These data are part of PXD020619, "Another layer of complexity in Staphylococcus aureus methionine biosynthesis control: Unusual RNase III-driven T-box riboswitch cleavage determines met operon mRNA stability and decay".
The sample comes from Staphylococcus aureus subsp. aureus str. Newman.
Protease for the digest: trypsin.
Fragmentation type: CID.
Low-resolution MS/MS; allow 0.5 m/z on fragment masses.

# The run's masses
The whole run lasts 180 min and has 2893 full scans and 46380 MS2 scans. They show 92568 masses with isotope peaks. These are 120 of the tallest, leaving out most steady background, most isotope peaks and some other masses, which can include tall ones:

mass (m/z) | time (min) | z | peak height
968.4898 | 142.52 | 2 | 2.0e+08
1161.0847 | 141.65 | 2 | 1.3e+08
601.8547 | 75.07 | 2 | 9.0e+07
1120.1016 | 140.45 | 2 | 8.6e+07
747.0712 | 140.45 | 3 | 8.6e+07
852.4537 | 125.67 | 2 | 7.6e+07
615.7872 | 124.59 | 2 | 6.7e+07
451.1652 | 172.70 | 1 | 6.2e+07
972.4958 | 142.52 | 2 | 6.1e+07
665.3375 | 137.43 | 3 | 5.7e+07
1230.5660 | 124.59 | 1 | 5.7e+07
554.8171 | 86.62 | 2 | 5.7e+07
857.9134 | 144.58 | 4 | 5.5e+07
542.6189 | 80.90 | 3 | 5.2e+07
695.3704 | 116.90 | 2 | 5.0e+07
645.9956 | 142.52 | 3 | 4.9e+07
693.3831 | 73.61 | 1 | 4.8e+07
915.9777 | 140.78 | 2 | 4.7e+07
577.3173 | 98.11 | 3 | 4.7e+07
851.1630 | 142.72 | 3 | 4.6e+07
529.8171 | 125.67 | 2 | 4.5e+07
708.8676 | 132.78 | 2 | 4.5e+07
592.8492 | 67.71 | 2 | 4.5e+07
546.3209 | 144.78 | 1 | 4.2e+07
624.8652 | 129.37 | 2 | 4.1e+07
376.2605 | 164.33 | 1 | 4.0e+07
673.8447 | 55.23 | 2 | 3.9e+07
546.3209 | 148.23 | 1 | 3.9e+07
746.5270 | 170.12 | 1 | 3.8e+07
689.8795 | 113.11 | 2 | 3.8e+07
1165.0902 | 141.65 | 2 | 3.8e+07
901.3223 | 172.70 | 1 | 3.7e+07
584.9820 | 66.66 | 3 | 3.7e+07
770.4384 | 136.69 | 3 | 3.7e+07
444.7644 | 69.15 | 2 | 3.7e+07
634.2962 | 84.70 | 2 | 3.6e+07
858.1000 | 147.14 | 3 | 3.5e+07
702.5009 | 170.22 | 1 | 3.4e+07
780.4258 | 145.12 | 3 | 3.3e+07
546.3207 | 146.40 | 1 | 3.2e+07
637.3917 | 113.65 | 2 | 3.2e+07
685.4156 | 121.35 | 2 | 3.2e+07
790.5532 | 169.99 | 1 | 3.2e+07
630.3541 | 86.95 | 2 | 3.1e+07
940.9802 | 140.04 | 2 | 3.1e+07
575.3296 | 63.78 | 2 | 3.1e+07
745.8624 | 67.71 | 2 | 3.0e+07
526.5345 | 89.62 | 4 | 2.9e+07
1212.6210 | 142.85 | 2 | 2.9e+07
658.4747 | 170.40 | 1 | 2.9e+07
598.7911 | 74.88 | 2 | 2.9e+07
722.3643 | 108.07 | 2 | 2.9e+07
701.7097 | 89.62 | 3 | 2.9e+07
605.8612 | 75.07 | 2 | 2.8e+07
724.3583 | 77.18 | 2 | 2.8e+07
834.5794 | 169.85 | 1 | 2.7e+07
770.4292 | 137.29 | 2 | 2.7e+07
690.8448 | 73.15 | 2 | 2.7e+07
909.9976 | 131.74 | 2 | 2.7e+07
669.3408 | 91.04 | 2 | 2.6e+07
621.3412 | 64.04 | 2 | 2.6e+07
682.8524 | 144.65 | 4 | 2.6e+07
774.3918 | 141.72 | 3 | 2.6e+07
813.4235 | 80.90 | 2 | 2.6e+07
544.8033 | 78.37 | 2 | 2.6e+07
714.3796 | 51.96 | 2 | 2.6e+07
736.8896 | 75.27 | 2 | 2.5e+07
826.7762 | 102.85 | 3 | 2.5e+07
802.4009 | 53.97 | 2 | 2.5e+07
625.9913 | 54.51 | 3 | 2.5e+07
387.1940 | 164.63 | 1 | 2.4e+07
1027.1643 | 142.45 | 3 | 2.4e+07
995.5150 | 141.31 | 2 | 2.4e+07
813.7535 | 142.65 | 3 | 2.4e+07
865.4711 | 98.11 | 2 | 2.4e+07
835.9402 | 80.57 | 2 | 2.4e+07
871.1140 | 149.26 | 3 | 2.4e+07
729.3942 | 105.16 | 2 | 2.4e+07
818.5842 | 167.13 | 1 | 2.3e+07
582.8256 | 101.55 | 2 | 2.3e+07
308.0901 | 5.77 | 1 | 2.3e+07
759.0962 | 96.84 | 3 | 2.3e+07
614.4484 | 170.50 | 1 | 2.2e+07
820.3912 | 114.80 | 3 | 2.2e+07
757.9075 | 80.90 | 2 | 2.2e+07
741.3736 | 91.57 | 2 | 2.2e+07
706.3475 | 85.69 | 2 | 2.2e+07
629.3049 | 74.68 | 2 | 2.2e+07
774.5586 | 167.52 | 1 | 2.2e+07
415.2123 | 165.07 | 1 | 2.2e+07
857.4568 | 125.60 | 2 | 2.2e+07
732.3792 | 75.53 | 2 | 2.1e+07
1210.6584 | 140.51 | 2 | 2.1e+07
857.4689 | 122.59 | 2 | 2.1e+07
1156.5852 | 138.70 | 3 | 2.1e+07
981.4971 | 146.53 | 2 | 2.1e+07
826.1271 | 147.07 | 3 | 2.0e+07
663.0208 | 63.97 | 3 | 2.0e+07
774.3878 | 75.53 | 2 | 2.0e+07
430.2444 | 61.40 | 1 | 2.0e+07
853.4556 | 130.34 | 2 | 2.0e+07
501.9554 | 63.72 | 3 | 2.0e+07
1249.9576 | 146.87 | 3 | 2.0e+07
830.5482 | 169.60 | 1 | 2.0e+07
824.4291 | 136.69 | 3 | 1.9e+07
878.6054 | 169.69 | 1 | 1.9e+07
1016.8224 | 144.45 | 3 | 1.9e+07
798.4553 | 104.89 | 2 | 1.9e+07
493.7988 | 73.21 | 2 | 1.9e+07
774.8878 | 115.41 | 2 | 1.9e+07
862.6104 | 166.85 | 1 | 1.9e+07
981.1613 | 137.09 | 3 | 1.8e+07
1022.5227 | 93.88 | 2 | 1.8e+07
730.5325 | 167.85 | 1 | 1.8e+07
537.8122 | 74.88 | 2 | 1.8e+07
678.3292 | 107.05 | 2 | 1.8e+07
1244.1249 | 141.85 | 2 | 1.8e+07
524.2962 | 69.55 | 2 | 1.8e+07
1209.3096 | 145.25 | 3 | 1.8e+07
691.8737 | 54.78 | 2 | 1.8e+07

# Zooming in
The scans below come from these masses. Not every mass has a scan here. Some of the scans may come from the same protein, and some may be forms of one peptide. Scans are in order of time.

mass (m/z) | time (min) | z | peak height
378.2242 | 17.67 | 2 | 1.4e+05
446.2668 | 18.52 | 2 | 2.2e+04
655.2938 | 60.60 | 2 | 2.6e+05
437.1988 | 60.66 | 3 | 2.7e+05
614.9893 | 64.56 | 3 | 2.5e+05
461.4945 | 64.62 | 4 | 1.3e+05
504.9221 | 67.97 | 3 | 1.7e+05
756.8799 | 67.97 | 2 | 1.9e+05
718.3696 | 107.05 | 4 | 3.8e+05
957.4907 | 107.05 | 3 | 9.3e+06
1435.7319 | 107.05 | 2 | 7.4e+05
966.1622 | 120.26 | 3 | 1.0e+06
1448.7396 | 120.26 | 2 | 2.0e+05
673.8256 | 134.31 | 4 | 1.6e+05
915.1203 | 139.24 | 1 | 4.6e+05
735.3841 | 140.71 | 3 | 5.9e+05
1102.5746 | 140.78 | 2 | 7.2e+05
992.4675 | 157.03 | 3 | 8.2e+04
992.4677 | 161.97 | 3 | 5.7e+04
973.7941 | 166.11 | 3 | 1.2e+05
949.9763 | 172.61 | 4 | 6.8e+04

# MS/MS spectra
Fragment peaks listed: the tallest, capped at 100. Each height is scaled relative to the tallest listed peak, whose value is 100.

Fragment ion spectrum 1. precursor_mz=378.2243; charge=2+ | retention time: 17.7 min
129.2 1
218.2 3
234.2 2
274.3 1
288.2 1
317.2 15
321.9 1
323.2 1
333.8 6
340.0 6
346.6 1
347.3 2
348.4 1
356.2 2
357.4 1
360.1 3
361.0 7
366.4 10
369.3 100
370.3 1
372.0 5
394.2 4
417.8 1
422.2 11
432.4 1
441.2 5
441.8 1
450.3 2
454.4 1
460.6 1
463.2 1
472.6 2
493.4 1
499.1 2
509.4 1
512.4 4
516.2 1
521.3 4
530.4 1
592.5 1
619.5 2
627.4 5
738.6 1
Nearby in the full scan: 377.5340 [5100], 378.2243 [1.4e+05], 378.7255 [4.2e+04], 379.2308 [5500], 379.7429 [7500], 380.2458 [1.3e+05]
Assigned peaks: 218.2 [y2], 317.2 [y3], 627.4 [y6], 340.0 [b3], 512.4 [y5-H2O], 422.2 [b4-NH3], 521.3 [b5-NH3], 369.3 [p-H2O 2+]
Possible sequences:
1. QPNVVAK (prob. 99%)
From: Alkaline shock response membrane anchor protein AmaP (NWMN_2088, A0A0H3K9V4)

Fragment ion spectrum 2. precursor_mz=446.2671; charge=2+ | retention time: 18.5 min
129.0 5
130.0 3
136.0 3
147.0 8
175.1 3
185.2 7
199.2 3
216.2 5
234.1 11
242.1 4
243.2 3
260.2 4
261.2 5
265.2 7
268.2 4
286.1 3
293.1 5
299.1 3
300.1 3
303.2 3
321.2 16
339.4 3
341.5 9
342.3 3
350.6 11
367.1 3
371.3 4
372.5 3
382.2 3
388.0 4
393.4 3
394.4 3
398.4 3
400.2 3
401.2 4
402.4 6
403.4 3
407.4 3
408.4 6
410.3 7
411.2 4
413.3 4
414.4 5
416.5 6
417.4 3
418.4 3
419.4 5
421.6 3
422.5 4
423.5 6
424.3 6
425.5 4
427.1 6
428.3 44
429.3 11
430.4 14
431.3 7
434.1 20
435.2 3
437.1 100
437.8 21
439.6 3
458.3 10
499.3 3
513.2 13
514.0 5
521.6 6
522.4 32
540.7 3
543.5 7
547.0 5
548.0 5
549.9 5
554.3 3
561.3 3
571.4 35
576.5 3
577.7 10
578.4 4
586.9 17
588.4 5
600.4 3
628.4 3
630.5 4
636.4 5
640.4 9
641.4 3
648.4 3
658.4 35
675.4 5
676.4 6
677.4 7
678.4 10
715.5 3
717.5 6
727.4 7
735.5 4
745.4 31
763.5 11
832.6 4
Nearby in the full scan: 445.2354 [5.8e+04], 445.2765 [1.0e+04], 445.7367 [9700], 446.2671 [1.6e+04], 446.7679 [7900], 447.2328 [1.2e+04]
Assigned peaks: 234.1 [y2], 321.2 [y3], 648.4 [y6], 735.5 [y7], 458.3 [b4], 571.4 [b5], 658.4 [b6], 745.4 [b7], 554.3 [b5-NH3], 640.4 [b6-H2O], 727.4 [b7-H2O], 437.1 [p-H2O 2+]
Possible sequences:
1. RSTILSSK (prob. 99%)
From: Riboflavin synthase (ribB, A0A0H3KH68)

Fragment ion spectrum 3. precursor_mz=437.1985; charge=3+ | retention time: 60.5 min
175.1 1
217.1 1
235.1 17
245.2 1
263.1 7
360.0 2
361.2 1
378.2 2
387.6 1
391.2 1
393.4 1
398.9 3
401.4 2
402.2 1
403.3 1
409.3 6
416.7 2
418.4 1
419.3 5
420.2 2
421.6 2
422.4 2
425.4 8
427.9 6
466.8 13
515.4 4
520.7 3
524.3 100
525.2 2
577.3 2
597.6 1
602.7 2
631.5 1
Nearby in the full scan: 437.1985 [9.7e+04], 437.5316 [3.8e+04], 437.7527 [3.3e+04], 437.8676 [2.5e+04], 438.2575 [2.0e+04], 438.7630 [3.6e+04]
Assigned peaks: 524.3 [y4], 409.3 [y7 2+], 466.8 [y8 2+], 398.9 [y10 3+], 263.1 [b2], 515.4 [y9-H2O 2+], 235.1 [a2], 525.2 [y4 isotope]
Possible sequences:
1. DFDDGHVYVSR (prob. 99%)
From: Alkaline shock response membrane anchor protein AmaP (NWMN_2088, A0A0H3K9V4)

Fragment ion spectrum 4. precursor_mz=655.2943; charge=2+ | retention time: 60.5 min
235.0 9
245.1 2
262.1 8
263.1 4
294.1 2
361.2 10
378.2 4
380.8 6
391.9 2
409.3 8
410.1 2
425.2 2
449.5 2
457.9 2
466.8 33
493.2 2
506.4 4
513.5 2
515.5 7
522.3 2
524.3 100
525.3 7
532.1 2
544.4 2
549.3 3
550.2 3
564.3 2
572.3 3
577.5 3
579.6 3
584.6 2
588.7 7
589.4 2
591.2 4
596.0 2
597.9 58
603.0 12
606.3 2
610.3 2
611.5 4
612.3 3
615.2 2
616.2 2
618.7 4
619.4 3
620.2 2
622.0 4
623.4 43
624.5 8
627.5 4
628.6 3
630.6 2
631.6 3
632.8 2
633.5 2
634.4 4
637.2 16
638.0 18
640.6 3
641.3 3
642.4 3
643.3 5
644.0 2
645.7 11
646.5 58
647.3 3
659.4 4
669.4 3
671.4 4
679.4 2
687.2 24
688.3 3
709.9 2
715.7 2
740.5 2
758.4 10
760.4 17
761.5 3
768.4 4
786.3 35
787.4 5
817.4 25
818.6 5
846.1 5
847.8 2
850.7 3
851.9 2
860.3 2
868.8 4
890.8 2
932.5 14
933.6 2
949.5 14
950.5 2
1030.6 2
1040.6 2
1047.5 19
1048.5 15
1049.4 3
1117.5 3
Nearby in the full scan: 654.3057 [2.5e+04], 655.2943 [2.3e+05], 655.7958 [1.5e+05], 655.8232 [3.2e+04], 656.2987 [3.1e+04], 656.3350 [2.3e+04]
The same neutral mass as scan 3, in a different charge state and at about the same time. Shared peaks include that scan's y4, y7 2+ and y8 2+.
Assigned peaks: 262.1 [y2], 361.2 [y3], 524.3 [y4], 623.4 [y5], 760.4 [y6], 817.4 [y7], 409.3 [y7 2+], 932.5 [y8], 466.8 [y8 2+], 1047.5 [y9], 597.9 [y10 2+], 378.2 [b3], 493.2 [b4], 550.2 [b5], 687.2 [b6], 786.3 [b7], 949.5 [b8], 1048.5 [b9], 532.1 [b5-H2O], 768.4 [b7-H2O], 1117.5 [b10-H2O], 235.0 [a2], 758.4 [a7], 646.5 [p-H2O 2+], 525.3 [y4 isotope], 624.5 [y5 isotope], 688.3 [b6 isotope], 761.5 [y6 isotope], 787.4 [b7 isotope], 818.6 [y7 isotope], 933.6 [y8 isotope], 950.5 [b8 isotope], 1049.4 [b9 isotope]
Possible sequences:
1. DFDDGHVYVSR (prob. 99%)
From: Alkaline shock response membrane anchor protein AmaP (NWMN_2088, A0A0H3K9V4)

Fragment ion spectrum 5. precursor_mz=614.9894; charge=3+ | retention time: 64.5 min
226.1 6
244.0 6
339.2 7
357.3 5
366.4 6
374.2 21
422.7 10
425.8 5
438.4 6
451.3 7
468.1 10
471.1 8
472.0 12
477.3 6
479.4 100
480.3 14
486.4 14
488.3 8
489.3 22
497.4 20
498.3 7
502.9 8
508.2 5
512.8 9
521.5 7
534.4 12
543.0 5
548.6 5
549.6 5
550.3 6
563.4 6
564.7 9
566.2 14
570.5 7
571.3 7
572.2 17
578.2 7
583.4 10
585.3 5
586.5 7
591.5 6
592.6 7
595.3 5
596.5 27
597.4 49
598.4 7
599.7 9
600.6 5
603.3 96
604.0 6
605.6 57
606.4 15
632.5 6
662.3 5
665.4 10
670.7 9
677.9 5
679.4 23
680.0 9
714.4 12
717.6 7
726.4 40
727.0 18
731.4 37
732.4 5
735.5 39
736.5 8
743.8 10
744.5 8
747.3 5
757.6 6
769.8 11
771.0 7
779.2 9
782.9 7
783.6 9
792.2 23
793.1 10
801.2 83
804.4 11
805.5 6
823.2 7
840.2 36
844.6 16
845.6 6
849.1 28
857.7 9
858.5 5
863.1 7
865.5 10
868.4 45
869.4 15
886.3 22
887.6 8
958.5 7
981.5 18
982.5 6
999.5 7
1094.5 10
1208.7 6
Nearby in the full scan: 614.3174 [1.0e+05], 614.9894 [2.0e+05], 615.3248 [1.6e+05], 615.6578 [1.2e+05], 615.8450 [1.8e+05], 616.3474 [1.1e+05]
Assigned peaks: 374.2 [y3], 489.3 [y4], 731.4 [y6], 844.6 [y7], 422.7 [y7 2+], 479.4 [y8 2+], 679.4 [y11 2+], 743.8 [y12 2+], 801.2 [y13 2+], 857.7 [y14 2+], 572.2 [y14 3+], 486.4 [b4], 886.3 [b7], 999.5 [b8], 677.9 [b11 2+], 735.5 [b12 2+], 849.1 [b14 2+], 714.4 [y6-NH3], 339.2 [b3-H2O], 468.1 [b4-H2O], 868.4 [b7-H2O], 981.5 [b8-H2O], 726.4 [b12-H2O 2+], 840.2 [b14-H2O 2+], 792.2 [b13 2+ or y13-H2O 2+], 732.4 [y6 isotope], 845.6 [y7 isotope], 869.4 [b7-H2O isotope]
Possible sequences:
1. ELNEERDILNKDLNK (prob. 98%)
From: Aminoacyltransferase FemA (femA, P0A0A5)

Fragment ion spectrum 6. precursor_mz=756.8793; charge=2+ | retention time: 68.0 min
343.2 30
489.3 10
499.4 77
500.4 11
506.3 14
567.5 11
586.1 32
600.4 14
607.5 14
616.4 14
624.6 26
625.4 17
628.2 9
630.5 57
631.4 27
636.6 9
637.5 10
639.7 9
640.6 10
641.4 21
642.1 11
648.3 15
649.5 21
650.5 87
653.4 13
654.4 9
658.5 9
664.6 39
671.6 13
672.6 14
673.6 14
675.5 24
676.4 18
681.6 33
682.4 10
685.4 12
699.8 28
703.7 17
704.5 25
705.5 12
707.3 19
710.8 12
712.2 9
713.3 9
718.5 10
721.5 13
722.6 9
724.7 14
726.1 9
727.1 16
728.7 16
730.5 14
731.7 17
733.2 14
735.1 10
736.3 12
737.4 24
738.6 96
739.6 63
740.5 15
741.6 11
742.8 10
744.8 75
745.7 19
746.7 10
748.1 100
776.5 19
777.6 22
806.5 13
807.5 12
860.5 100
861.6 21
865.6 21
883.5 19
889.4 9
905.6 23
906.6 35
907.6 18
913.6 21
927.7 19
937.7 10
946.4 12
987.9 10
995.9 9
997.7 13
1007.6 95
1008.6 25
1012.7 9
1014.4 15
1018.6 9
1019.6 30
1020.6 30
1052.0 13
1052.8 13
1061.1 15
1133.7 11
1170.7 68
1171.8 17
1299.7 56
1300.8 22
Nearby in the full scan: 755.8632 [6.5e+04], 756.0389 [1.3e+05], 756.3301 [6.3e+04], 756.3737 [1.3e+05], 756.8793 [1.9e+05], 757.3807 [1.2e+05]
Assigned peaks: 499.4 [y4], 630.5 [y5], 860.5 [y7], 1007.6 [y8], 1170.7 [y9], 586.1 [y9 2+], 1299.7 [y10], 650.5 [y10 2+], 343.2 [b3], 506.3 [b4], 653.4 [b5], 883.5 [b7], 1014.4 [b8], 489.3 [b4-NH3], 736.3 [b6-H2O], 748.1 [p-H2O 2+], 500.4 [y4 isotope], 631.4 [y5 isotope], 861.6 [y7 isotope], 1008.6 [y8 isotope], 1171.8 [y9 isotope], 1300.8 [y10 isotope]
Possible sequences:
1. NVEYFTEMPVRK (prob. 99%)
From: Alkaline shock response membrane anchor protein AmaP (NWMN_2088, A0A0H3K9V4)

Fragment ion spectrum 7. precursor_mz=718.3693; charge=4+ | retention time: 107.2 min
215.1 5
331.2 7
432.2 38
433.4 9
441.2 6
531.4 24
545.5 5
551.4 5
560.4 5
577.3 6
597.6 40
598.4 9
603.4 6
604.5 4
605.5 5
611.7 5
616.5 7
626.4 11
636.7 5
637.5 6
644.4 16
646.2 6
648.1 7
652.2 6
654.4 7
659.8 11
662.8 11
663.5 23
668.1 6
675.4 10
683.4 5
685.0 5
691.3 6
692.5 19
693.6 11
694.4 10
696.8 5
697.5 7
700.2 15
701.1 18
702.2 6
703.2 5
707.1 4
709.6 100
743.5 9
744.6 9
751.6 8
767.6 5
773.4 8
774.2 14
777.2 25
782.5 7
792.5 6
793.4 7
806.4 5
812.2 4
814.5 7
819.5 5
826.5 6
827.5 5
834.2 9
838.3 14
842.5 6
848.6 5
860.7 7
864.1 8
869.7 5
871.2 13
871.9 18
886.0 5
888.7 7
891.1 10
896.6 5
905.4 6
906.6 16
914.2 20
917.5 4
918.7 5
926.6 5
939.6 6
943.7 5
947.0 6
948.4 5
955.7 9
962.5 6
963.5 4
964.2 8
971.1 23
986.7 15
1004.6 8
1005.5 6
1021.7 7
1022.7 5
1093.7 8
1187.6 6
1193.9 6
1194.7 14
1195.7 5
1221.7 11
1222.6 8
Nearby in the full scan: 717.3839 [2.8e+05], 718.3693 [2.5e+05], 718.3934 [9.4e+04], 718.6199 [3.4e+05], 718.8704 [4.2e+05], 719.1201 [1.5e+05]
Assigned peaks: 842.5 [y8], 939.6 [y9], 662.8 [y13 2+], 777.2 [y15 2+], 826.5 [y16 2+], 644.4 [b6], 814.5 [b8], 709.6 [b13 2+], 774.2 [b14 2+], 955.7 [y18-H2O 2+], 626.4 [y6-NH3 or b6-H2O], 891.1 [y17 2+ or y25 3+]
Possible sequences:
1. SLEEGQAVEFEVVEGDRGPQAANVVKL (prob. 90%)
From: Cold shock protein CspA (cspA, Q7A2R8)

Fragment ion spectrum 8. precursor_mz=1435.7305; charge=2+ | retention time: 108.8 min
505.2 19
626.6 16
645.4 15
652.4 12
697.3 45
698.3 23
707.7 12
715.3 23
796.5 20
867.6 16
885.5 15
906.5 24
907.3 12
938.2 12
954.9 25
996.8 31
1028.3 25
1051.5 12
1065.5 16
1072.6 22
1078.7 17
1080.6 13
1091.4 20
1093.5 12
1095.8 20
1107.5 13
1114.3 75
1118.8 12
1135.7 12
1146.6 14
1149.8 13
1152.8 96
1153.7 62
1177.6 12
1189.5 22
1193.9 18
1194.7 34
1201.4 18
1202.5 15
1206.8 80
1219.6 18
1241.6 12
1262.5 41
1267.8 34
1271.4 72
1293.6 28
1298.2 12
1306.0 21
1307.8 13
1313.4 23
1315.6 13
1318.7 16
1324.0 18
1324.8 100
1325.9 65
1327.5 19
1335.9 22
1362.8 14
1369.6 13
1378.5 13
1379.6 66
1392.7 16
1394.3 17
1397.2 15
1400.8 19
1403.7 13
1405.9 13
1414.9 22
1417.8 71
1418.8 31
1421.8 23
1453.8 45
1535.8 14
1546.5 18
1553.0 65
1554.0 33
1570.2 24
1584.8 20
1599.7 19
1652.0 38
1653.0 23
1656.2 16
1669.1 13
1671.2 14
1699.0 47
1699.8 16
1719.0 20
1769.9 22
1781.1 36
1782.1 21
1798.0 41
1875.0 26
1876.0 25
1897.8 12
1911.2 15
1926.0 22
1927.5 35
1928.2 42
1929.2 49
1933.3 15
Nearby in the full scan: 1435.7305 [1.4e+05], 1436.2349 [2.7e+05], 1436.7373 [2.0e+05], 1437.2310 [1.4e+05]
Assigned peaks: 996.8 [y10], 1152.8 [y11], 1267.8 [y12], 1324.8 [y13], 1453.8 [y14], 1553.0 [y15], 1652.0 [y16], 1781.1 [y17], 1928.2 [y18], 1078.7 [y20 2+], 1114.3 [y21 2+], 1206.8 [y23 2+], 1271.4 [y24 2+], 1335.9 [y25 2+], 1219.6 [b11], 1318.7 [b12], 1417.8 [b13], 1719.0 [b16], 1875.0 [b17], 626.6 [y6-NH3], 1307.8 [y13-NH3], 697.3 [b7-H2O], 796.5 [b8-H2O], 1072.6 [b10-H2O], 1400.8 [b13-NH3], 698.3 [b7-H2O isotope], 1153.7 [y11 isotope], 1325.9 [y13 isotope], 1418.8 [b13 isotope], 1554.0 [y15 isotope], 1653.0 [y16 isotope], 1782.1 [y17 isotope], 1876.0 [b17 isotope], 1929.2 [y18 isotope]
Possible sequences:
1. SLEEGQAVEFEVVEGDRGPQAANVVKL (prob. 99%)
From: Cold shock protein CspA (cspA, Q7A2R8)

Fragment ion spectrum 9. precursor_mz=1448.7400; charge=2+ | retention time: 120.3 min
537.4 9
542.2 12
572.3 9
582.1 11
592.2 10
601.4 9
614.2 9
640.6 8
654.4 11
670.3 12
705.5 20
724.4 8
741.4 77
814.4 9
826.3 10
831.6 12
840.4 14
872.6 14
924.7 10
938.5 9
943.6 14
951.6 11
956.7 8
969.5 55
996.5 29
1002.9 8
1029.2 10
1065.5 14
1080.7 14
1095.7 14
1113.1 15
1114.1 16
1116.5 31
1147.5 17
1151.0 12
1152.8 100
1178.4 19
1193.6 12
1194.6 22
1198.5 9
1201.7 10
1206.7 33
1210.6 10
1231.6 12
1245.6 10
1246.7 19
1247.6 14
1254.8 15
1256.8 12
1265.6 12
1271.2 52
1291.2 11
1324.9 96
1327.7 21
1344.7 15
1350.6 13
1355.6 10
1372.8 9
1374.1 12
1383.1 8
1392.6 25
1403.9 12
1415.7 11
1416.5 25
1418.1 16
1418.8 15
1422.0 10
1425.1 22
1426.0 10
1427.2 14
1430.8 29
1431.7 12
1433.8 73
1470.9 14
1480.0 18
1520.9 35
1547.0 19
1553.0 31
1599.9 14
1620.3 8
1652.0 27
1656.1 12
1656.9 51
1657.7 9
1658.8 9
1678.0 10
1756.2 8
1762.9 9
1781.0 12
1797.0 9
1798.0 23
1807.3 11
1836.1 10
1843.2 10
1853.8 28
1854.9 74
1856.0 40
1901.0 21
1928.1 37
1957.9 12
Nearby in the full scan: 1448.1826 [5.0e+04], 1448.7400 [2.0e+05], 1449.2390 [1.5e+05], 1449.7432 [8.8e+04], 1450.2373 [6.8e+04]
Relative to scan 8, this peptide measures about 26.02 Da heavier. Shared peaks include scan 8's y13, y15, y16, y17, y18, y21 2+, y23 2+ and y24 2+. Shifted by that mass: that scan's b11 to 1245.6, b12 to 1344.7, b17 to 1901.0.
Assigned peaks: 572.3 [y5], 996.5 [y10], 1152.8 [y11], 1324.9 [y13], 1553.0 [y15], 1652.0 [y16], 1781.0 [y17], 1928.1 [y18], 1029.2 [y19 2+], 1114.1 [y21 2+], 1178.4 [y22 2+], 1206.7 [y23 2+], 1271.2 [y24 2+], 542.2 [b5], 670.3 [b6], 741.4 [b7], 840.4 [b8], 969.5 [b9], 1116.5 [b10], 1245.6 [b11], 1344.7 [b12], 1901.0 [b17], 1957.9 [b18], 724.4 [b7-NH3], 951.6 [b9-H2O], 1327.7 [b12-NH3]
Possible sequences:
1. [Delta:H(2)C(2)]-SLEEGQAVEFEVVEGDRGPQAANVVKL (prob. 90%)
From: Cold shock protein CspA (cspA, Q7A2R8)

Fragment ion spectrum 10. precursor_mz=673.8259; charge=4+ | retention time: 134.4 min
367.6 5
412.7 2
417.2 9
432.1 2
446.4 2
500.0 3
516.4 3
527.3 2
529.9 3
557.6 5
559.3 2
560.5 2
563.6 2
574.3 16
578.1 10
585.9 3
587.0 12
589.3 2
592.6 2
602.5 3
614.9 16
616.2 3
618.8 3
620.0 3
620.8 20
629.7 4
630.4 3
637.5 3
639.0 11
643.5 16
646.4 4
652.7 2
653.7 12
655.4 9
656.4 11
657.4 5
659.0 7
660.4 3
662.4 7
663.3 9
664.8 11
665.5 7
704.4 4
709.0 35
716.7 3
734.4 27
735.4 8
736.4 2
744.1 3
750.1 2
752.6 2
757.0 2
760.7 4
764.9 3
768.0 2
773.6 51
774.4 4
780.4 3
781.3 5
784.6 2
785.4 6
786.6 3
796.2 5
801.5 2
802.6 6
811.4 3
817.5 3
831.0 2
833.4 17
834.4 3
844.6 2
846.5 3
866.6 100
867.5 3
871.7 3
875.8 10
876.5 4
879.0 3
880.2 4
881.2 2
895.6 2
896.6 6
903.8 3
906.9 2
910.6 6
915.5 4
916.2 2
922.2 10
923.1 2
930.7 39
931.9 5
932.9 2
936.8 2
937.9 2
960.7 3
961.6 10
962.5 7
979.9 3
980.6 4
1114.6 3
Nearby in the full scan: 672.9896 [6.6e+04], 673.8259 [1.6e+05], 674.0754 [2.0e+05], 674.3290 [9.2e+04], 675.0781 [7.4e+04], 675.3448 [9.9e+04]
Assigned peaks: 895.6 [y8], 587.0 [y10 2+], 643.5 [y11 2+], 709.0 [y12 2+], 773.6 [y13 2+], 866.6 [y14 2+], 930.7 [y15 2+], 620.8 [y15 3+], 663.3 [b6], 734.4 [b7], 833.4 [b8], 417.2 [b8 2+], 961.6 [b9], 574.3 [b10 2+], 639.0 [b11 2+], 578.1 [y14 3+ or y10-H2O 2+], 735.4 [b7 isotope], 834.4 [b8 isotope], 962.5 [b9 isotope]
Possible sequences:
1. HFAGSYAVQWEMINYALNHGIDR (prob. 99%)
From: Aminoacyltransferase FemA (femA, P0A0A5)

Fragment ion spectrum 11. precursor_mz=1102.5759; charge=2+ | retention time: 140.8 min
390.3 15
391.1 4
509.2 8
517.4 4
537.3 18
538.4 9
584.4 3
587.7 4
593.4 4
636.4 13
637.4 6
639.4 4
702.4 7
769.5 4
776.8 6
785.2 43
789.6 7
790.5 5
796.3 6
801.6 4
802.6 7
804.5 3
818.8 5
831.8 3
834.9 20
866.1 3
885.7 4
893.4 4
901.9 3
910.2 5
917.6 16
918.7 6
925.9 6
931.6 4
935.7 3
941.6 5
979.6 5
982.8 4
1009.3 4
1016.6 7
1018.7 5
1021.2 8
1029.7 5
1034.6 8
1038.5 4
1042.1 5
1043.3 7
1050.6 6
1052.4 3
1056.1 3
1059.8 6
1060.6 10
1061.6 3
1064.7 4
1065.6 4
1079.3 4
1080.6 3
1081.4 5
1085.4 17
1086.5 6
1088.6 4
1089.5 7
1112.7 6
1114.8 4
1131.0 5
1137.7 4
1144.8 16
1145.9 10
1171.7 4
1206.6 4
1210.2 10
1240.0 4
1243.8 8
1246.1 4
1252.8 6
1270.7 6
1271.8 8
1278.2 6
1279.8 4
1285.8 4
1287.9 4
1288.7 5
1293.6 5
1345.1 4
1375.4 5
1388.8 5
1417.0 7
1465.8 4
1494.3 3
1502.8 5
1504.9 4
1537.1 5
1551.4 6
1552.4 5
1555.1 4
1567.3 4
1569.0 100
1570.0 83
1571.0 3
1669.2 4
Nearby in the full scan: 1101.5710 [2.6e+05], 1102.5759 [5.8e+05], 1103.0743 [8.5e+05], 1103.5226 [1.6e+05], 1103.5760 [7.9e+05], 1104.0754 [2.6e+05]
Assigned peaks: 702.4 [y6], 789.6 [y7], 917.6 [y8], 1016.6 [y9], 1144.8 [y10], 1243.8 [y11], 1569.0 [y14], 785.2 [y14 2+], 834.9 [y15 2+], 390.3 [b3], 537.3 [b4], 636.4 [b5], 1060.6 [b9], 1502.8 [b13], 1171.7 [b10-NH3], 1270.7 [b11-NH3], 509.2 [a4 or y9 2+], 391.1 [b3 isotope], 637.4 [b5 isotope], 918.7 [y8 isotope], 1061.6 [b9 isotope], 1145.9 [y10 isotope], 1570.0 [y14 isotope]
Possible sequences:
1. [Delta:H(2)C(2)]-TDFFVPNNVQVQSLTEAIR (prob. 90%)
From: Alkaline shock response membrane anchor protein AmaP (NWMN_2088, A0A0H3K9V4)

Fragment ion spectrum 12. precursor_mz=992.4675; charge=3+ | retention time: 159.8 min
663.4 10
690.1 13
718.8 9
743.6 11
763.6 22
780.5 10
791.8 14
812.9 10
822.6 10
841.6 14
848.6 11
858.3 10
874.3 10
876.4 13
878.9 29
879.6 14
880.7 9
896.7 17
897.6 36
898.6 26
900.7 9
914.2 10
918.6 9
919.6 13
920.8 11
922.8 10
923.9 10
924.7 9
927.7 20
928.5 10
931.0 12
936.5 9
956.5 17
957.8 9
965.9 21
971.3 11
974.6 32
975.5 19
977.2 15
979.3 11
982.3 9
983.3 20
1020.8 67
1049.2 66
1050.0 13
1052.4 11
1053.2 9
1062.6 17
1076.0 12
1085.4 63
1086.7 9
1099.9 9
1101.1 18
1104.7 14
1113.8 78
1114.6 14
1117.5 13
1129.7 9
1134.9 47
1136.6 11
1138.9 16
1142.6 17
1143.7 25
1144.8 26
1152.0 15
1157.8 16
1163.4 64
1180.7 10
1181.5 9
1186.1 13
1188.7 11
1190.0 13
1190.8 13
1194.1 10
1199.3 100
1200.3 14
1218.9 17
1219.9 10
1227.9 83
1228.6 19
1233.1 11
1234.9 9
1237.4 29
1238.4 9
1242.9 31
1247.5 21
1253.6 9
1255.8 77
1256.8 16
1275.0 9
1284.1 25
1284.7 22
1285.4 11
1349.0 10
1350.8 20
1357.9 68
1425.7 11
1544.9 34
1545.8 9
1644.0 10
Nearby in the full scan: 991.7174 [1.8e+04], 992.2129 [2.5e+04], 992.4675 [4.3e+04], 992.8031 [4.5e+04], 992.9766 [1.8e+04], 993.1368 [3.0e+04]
Assigned peaks: 1142.6 [y10], 763.6 [y13 2+], 812.9 [y14 2+], 927.7 [y16 2+], 1020.8 [y18 2+], 1085.4 [y19 2+], 1134.9 [y20 2+], 1199.3 [y21 2+], 1255.8 [y22 2+], 1357.9 [y24 2+], 936.5 [b8]
Possible sequences:
1. [Carbamidomethyl]-GFGFIEVEGENDVFVHFSAINQDGYK (prob. 25%)
2. GFGFIEVEGENDVFVHFSAINQD[Carbamidomethyl]GYK (prob. 20%)
3. GFGFIEVEGE[Carbamidomethyl]NDVFVHFSAINQDGYK (prob. 5%)
From: Cold shock protein CspA (cspA, Q7A2R8), if the peptide is right

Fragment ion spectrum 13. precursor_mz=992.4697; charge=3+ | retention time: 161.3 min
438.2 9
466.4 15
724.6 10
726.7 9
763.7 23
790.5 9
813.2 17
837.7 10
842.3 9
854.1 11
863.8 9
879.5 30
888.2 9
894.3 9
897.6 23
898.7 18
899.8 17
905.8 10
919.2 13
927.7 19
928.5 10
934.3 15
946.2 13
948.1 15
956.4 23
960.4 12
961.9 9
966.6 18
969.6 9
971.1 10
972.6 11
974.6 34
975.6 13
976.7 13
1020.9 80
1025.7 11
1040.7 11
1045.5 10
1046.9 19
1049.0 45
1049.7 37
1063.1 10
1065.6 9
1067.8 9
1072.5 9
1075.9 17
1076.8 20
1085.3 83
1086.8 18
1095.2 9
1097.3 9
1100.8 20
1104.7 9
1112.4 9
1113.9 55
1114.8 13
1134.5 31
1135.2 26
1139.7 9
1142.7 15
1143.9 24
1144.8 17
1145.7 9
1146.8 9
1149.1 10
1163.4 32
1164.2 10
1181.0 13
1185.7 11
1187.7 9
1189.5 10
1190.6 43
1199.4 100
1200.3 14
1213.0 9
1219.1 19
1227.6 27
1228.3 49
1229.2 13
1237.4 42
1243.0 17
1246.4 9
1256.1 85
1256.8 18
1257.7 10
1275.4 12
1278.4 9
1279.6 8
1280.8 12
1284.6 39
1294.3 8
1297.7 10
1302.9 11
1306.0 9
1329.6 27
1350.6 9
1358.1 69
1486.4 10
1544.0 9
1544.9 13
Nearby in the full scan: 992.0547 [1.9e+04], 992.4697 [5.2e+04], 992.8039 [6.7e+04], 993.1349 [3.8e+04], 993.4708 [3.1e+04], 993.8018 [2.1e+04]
Assigned peaks: 1142.7 [y10], 813.2 [y14 2+], 927.7 [y16 2+], 1020.9 [y18 2+], 1085.3 [y19 2+], 1134.5 [y20 2+], 1199.4 [y21 2+], 1256.1 [y22 2+], 1358.1 [y24 2+]
Possible sequences:
1. [Carbamidomethyl]-GFGFIEVEGENDVFVHFSAINQDGYK (prob. 55%)
2. GFGFIEVEGEND[Carbamidomethyl]VFVHFSAINQDGYK (prob. 5%)
From: Cold shock protein CspA (cspA, Q7A2R8), if the peptide is right

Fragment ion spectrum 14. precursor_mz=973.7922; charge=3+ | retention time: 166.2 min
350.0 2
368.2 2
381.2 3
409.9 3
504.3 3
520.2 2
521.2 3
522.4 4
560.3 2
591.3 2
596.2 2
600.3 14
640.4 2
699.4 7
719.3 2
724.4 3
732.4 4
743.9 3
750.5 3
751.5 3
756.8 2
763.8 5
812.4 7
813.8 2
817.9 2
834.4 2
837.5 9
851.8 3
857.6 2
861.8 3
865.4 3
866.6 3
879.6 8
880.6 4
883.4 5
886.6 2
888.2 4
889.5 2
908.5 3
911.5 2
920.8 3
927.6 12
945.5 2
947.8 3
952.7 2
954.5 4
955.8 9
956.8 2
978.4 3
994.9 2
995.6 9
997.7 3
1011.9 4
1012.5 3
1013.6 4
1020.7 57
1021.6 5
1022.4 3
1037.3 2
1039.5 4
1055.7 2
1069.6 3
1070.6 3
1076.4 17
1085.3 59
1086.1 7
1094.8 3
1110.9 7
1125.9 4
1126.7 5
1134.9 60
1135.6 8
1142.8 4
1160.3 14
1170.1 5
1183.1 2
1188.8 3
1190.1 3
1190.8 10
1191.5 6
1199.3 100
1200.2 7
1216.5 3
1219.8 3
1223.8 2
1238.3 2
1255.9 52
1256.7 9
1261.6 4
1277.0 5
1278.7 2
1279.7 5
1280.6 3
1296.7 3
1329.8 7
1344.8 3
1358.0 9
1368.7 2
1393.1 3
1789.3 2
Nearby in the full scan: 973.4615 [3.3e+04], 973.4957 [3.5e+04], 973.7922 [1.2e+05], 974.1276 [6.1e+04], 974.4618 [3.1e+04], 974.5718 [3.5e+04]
Assigned peaks: 724.4 [y6], 837.5 [y7], 995.6 [y9], 1142.8 [y10], 1279.7 [y11], 1020.7 [y18 2+], 1085.3 [y19 2+], 1134.9 [y20 2+], 1199.3 [y21 2+], 1255.9 [y22 2+], 1329.8 [y23 2+], 1358.0 [y24 2+], 522.4 [b5], 750.5 [b7], 879.6 [b8], 889.5 [b16 2+], 1219.8 [b22 2+], 1076.4 [y19-H2O 2+], 1190.8 [y21-H2O 2+], 880.6 [b8 isotope], 1280.6 [y11 isotope]
Possible sequences:
1. GFGFIEVEGEN[Deamidated]DVFVHFSAINQDGYK (prob. 70%)
2. GFGFIEVEGENDVFVHFSAINQDGYK selected as M+1 (prob. 5%)
From: Cold shock protein CspA (cspA, Q7A2R8), if the peptide is right

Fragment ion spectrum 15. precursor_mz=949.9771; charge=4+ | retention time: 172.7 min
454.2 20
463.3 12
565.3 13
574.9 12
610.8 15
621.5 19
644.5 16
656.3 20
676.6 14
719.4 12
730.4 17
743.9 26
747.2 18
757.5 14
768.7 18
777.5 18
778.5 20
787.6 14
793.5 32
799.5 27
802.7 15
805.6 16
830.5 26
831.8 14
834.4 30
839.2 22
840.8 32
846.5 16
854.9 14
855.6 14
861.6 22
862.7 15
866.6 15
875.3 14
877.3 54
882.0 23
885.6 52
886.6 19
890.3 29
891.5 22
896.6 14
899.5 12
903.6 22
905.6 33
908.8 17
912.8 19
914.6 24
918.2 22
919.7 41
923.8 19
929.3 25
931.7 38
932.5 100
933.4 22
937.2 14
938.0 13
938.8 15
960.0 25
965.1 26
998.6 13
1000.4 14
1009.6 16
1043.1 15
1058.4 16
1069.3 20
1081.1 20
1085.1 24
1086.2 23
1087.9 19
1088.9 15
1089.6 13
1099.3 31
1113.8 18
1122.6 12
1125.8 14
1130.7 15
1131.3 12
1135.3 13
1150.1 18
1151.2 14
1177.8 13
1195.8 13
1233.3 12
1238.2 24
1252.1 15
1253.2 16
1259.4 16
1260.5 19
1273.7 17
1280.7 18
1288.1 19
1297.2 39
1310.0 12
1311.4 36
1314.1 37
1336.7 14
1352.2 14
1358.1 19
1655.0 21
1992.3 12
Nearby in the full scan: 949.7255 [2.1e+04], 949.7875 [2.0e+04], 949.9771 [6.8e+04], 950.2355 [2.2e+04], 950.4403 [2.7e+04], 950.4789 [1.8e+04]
Assigned peaks: no ion series assigned
Possible sequences: not identified

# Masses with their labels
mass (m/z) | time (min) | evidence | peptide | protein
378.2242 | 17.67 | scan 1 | QPNVVAK | Alkaline shock response membrane anchor protein AmaP (A0A0H3K9V4)
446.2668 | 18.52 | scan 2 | RSTILSSK | ribB
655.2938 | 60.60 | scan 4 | DFDDGHVYVSR | Alkaline shock response membrane anchor protein AmaP (A0A0H3K9V4)
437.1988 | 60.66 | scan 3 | DFDDGHVYVSR | Alkaline shock response membrane anchor protein AmaP (A0A0H3K9V4)
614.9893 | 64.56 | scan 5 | ELNEERDILNKDLNK | femA
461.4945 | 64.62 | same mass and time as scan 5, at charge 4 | ELNEERDILNKDLNK | femA
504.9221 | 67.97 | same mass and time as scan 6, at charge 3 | NVEYFTEMPVRK | Alkaline shock response membrane anchor protein AmaP (A0A0H3K9V4)
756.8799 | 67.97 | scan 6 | NVEYFTEMPVRK | Alkaline shock response membrane anchor protein AmaP (A0A0H3K9V4)
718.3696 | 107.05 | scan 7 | SLEEGQAVEFEVVEGDRGPQAANVVKL | cspA
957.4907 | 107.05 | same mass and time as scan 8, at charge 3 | SLEEGQAVEFEVVEGDRGPQAANVVKL | cspA
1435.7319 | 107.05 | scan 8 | SLEEGQAVEFEVVEGDRGPQAANVVKL | cspA
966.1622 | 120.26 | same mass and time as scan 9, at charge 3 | [Delta:H(2)C(2)]-SLEEGQAVEFEVVEGDRGPQAANVVKL | cspA
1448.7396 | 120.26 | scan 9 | [Delta:H(2)C(2)]-SLEEGQAVEFEVVEGDRGPQAANVVKL | cspA
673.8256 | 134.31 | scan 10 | HFAGSYAVQWEMINYALNHGIDR | femA
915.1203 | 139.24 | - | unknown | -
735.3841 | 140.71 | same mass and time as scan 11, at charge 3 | [Delta:H(2)C(2)]-TDFFVPNNVQVQSLTEAIR | Alkaline shock response membrane anchor protein AmaP (A0A0H3K9V4)
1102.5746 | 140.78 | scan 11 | [Delta:H(2)C(2)]-TDFFVPNNVQVQSLTEAIR | Alkaline shock response membrane anchor protein AmaP (A0A0H3K9V4)
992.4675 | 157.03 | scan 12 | [Carbamidomethyl]-GFGFIEVEGENDVFVHFSAINQDGYK (only a guess) | cspA, if the peptide is right
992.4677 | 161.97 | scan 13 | [Carbamidomethyl]-GFGFIEVEGENDVFVHFSAINQDGYK (uncertain) | cspA, if the peptide is right
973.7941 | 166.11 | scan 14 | GFGFIEVEGEN[Deamidated]DVFVHFSAINQDGYK (uncertain) | cspA, if the peptide is right
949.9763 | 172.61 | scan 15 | unknown | -

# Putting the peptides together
- Scans 1, 3, 4, 6 and 11: 4 peptides of Alkaline shock response membrane anchor protein AmaP (NWMN_2088, A0A0H3K9V4). These scans cover residues 82-92, 111-117, 131-149 and 155-166 of its 182 residues.
- Scans 5 and 10: 2 peptides of Aminoacyltransferase FemA (femA, P0A0A5). These scans cover residues 251-265 and 338-360 of its 420 residues.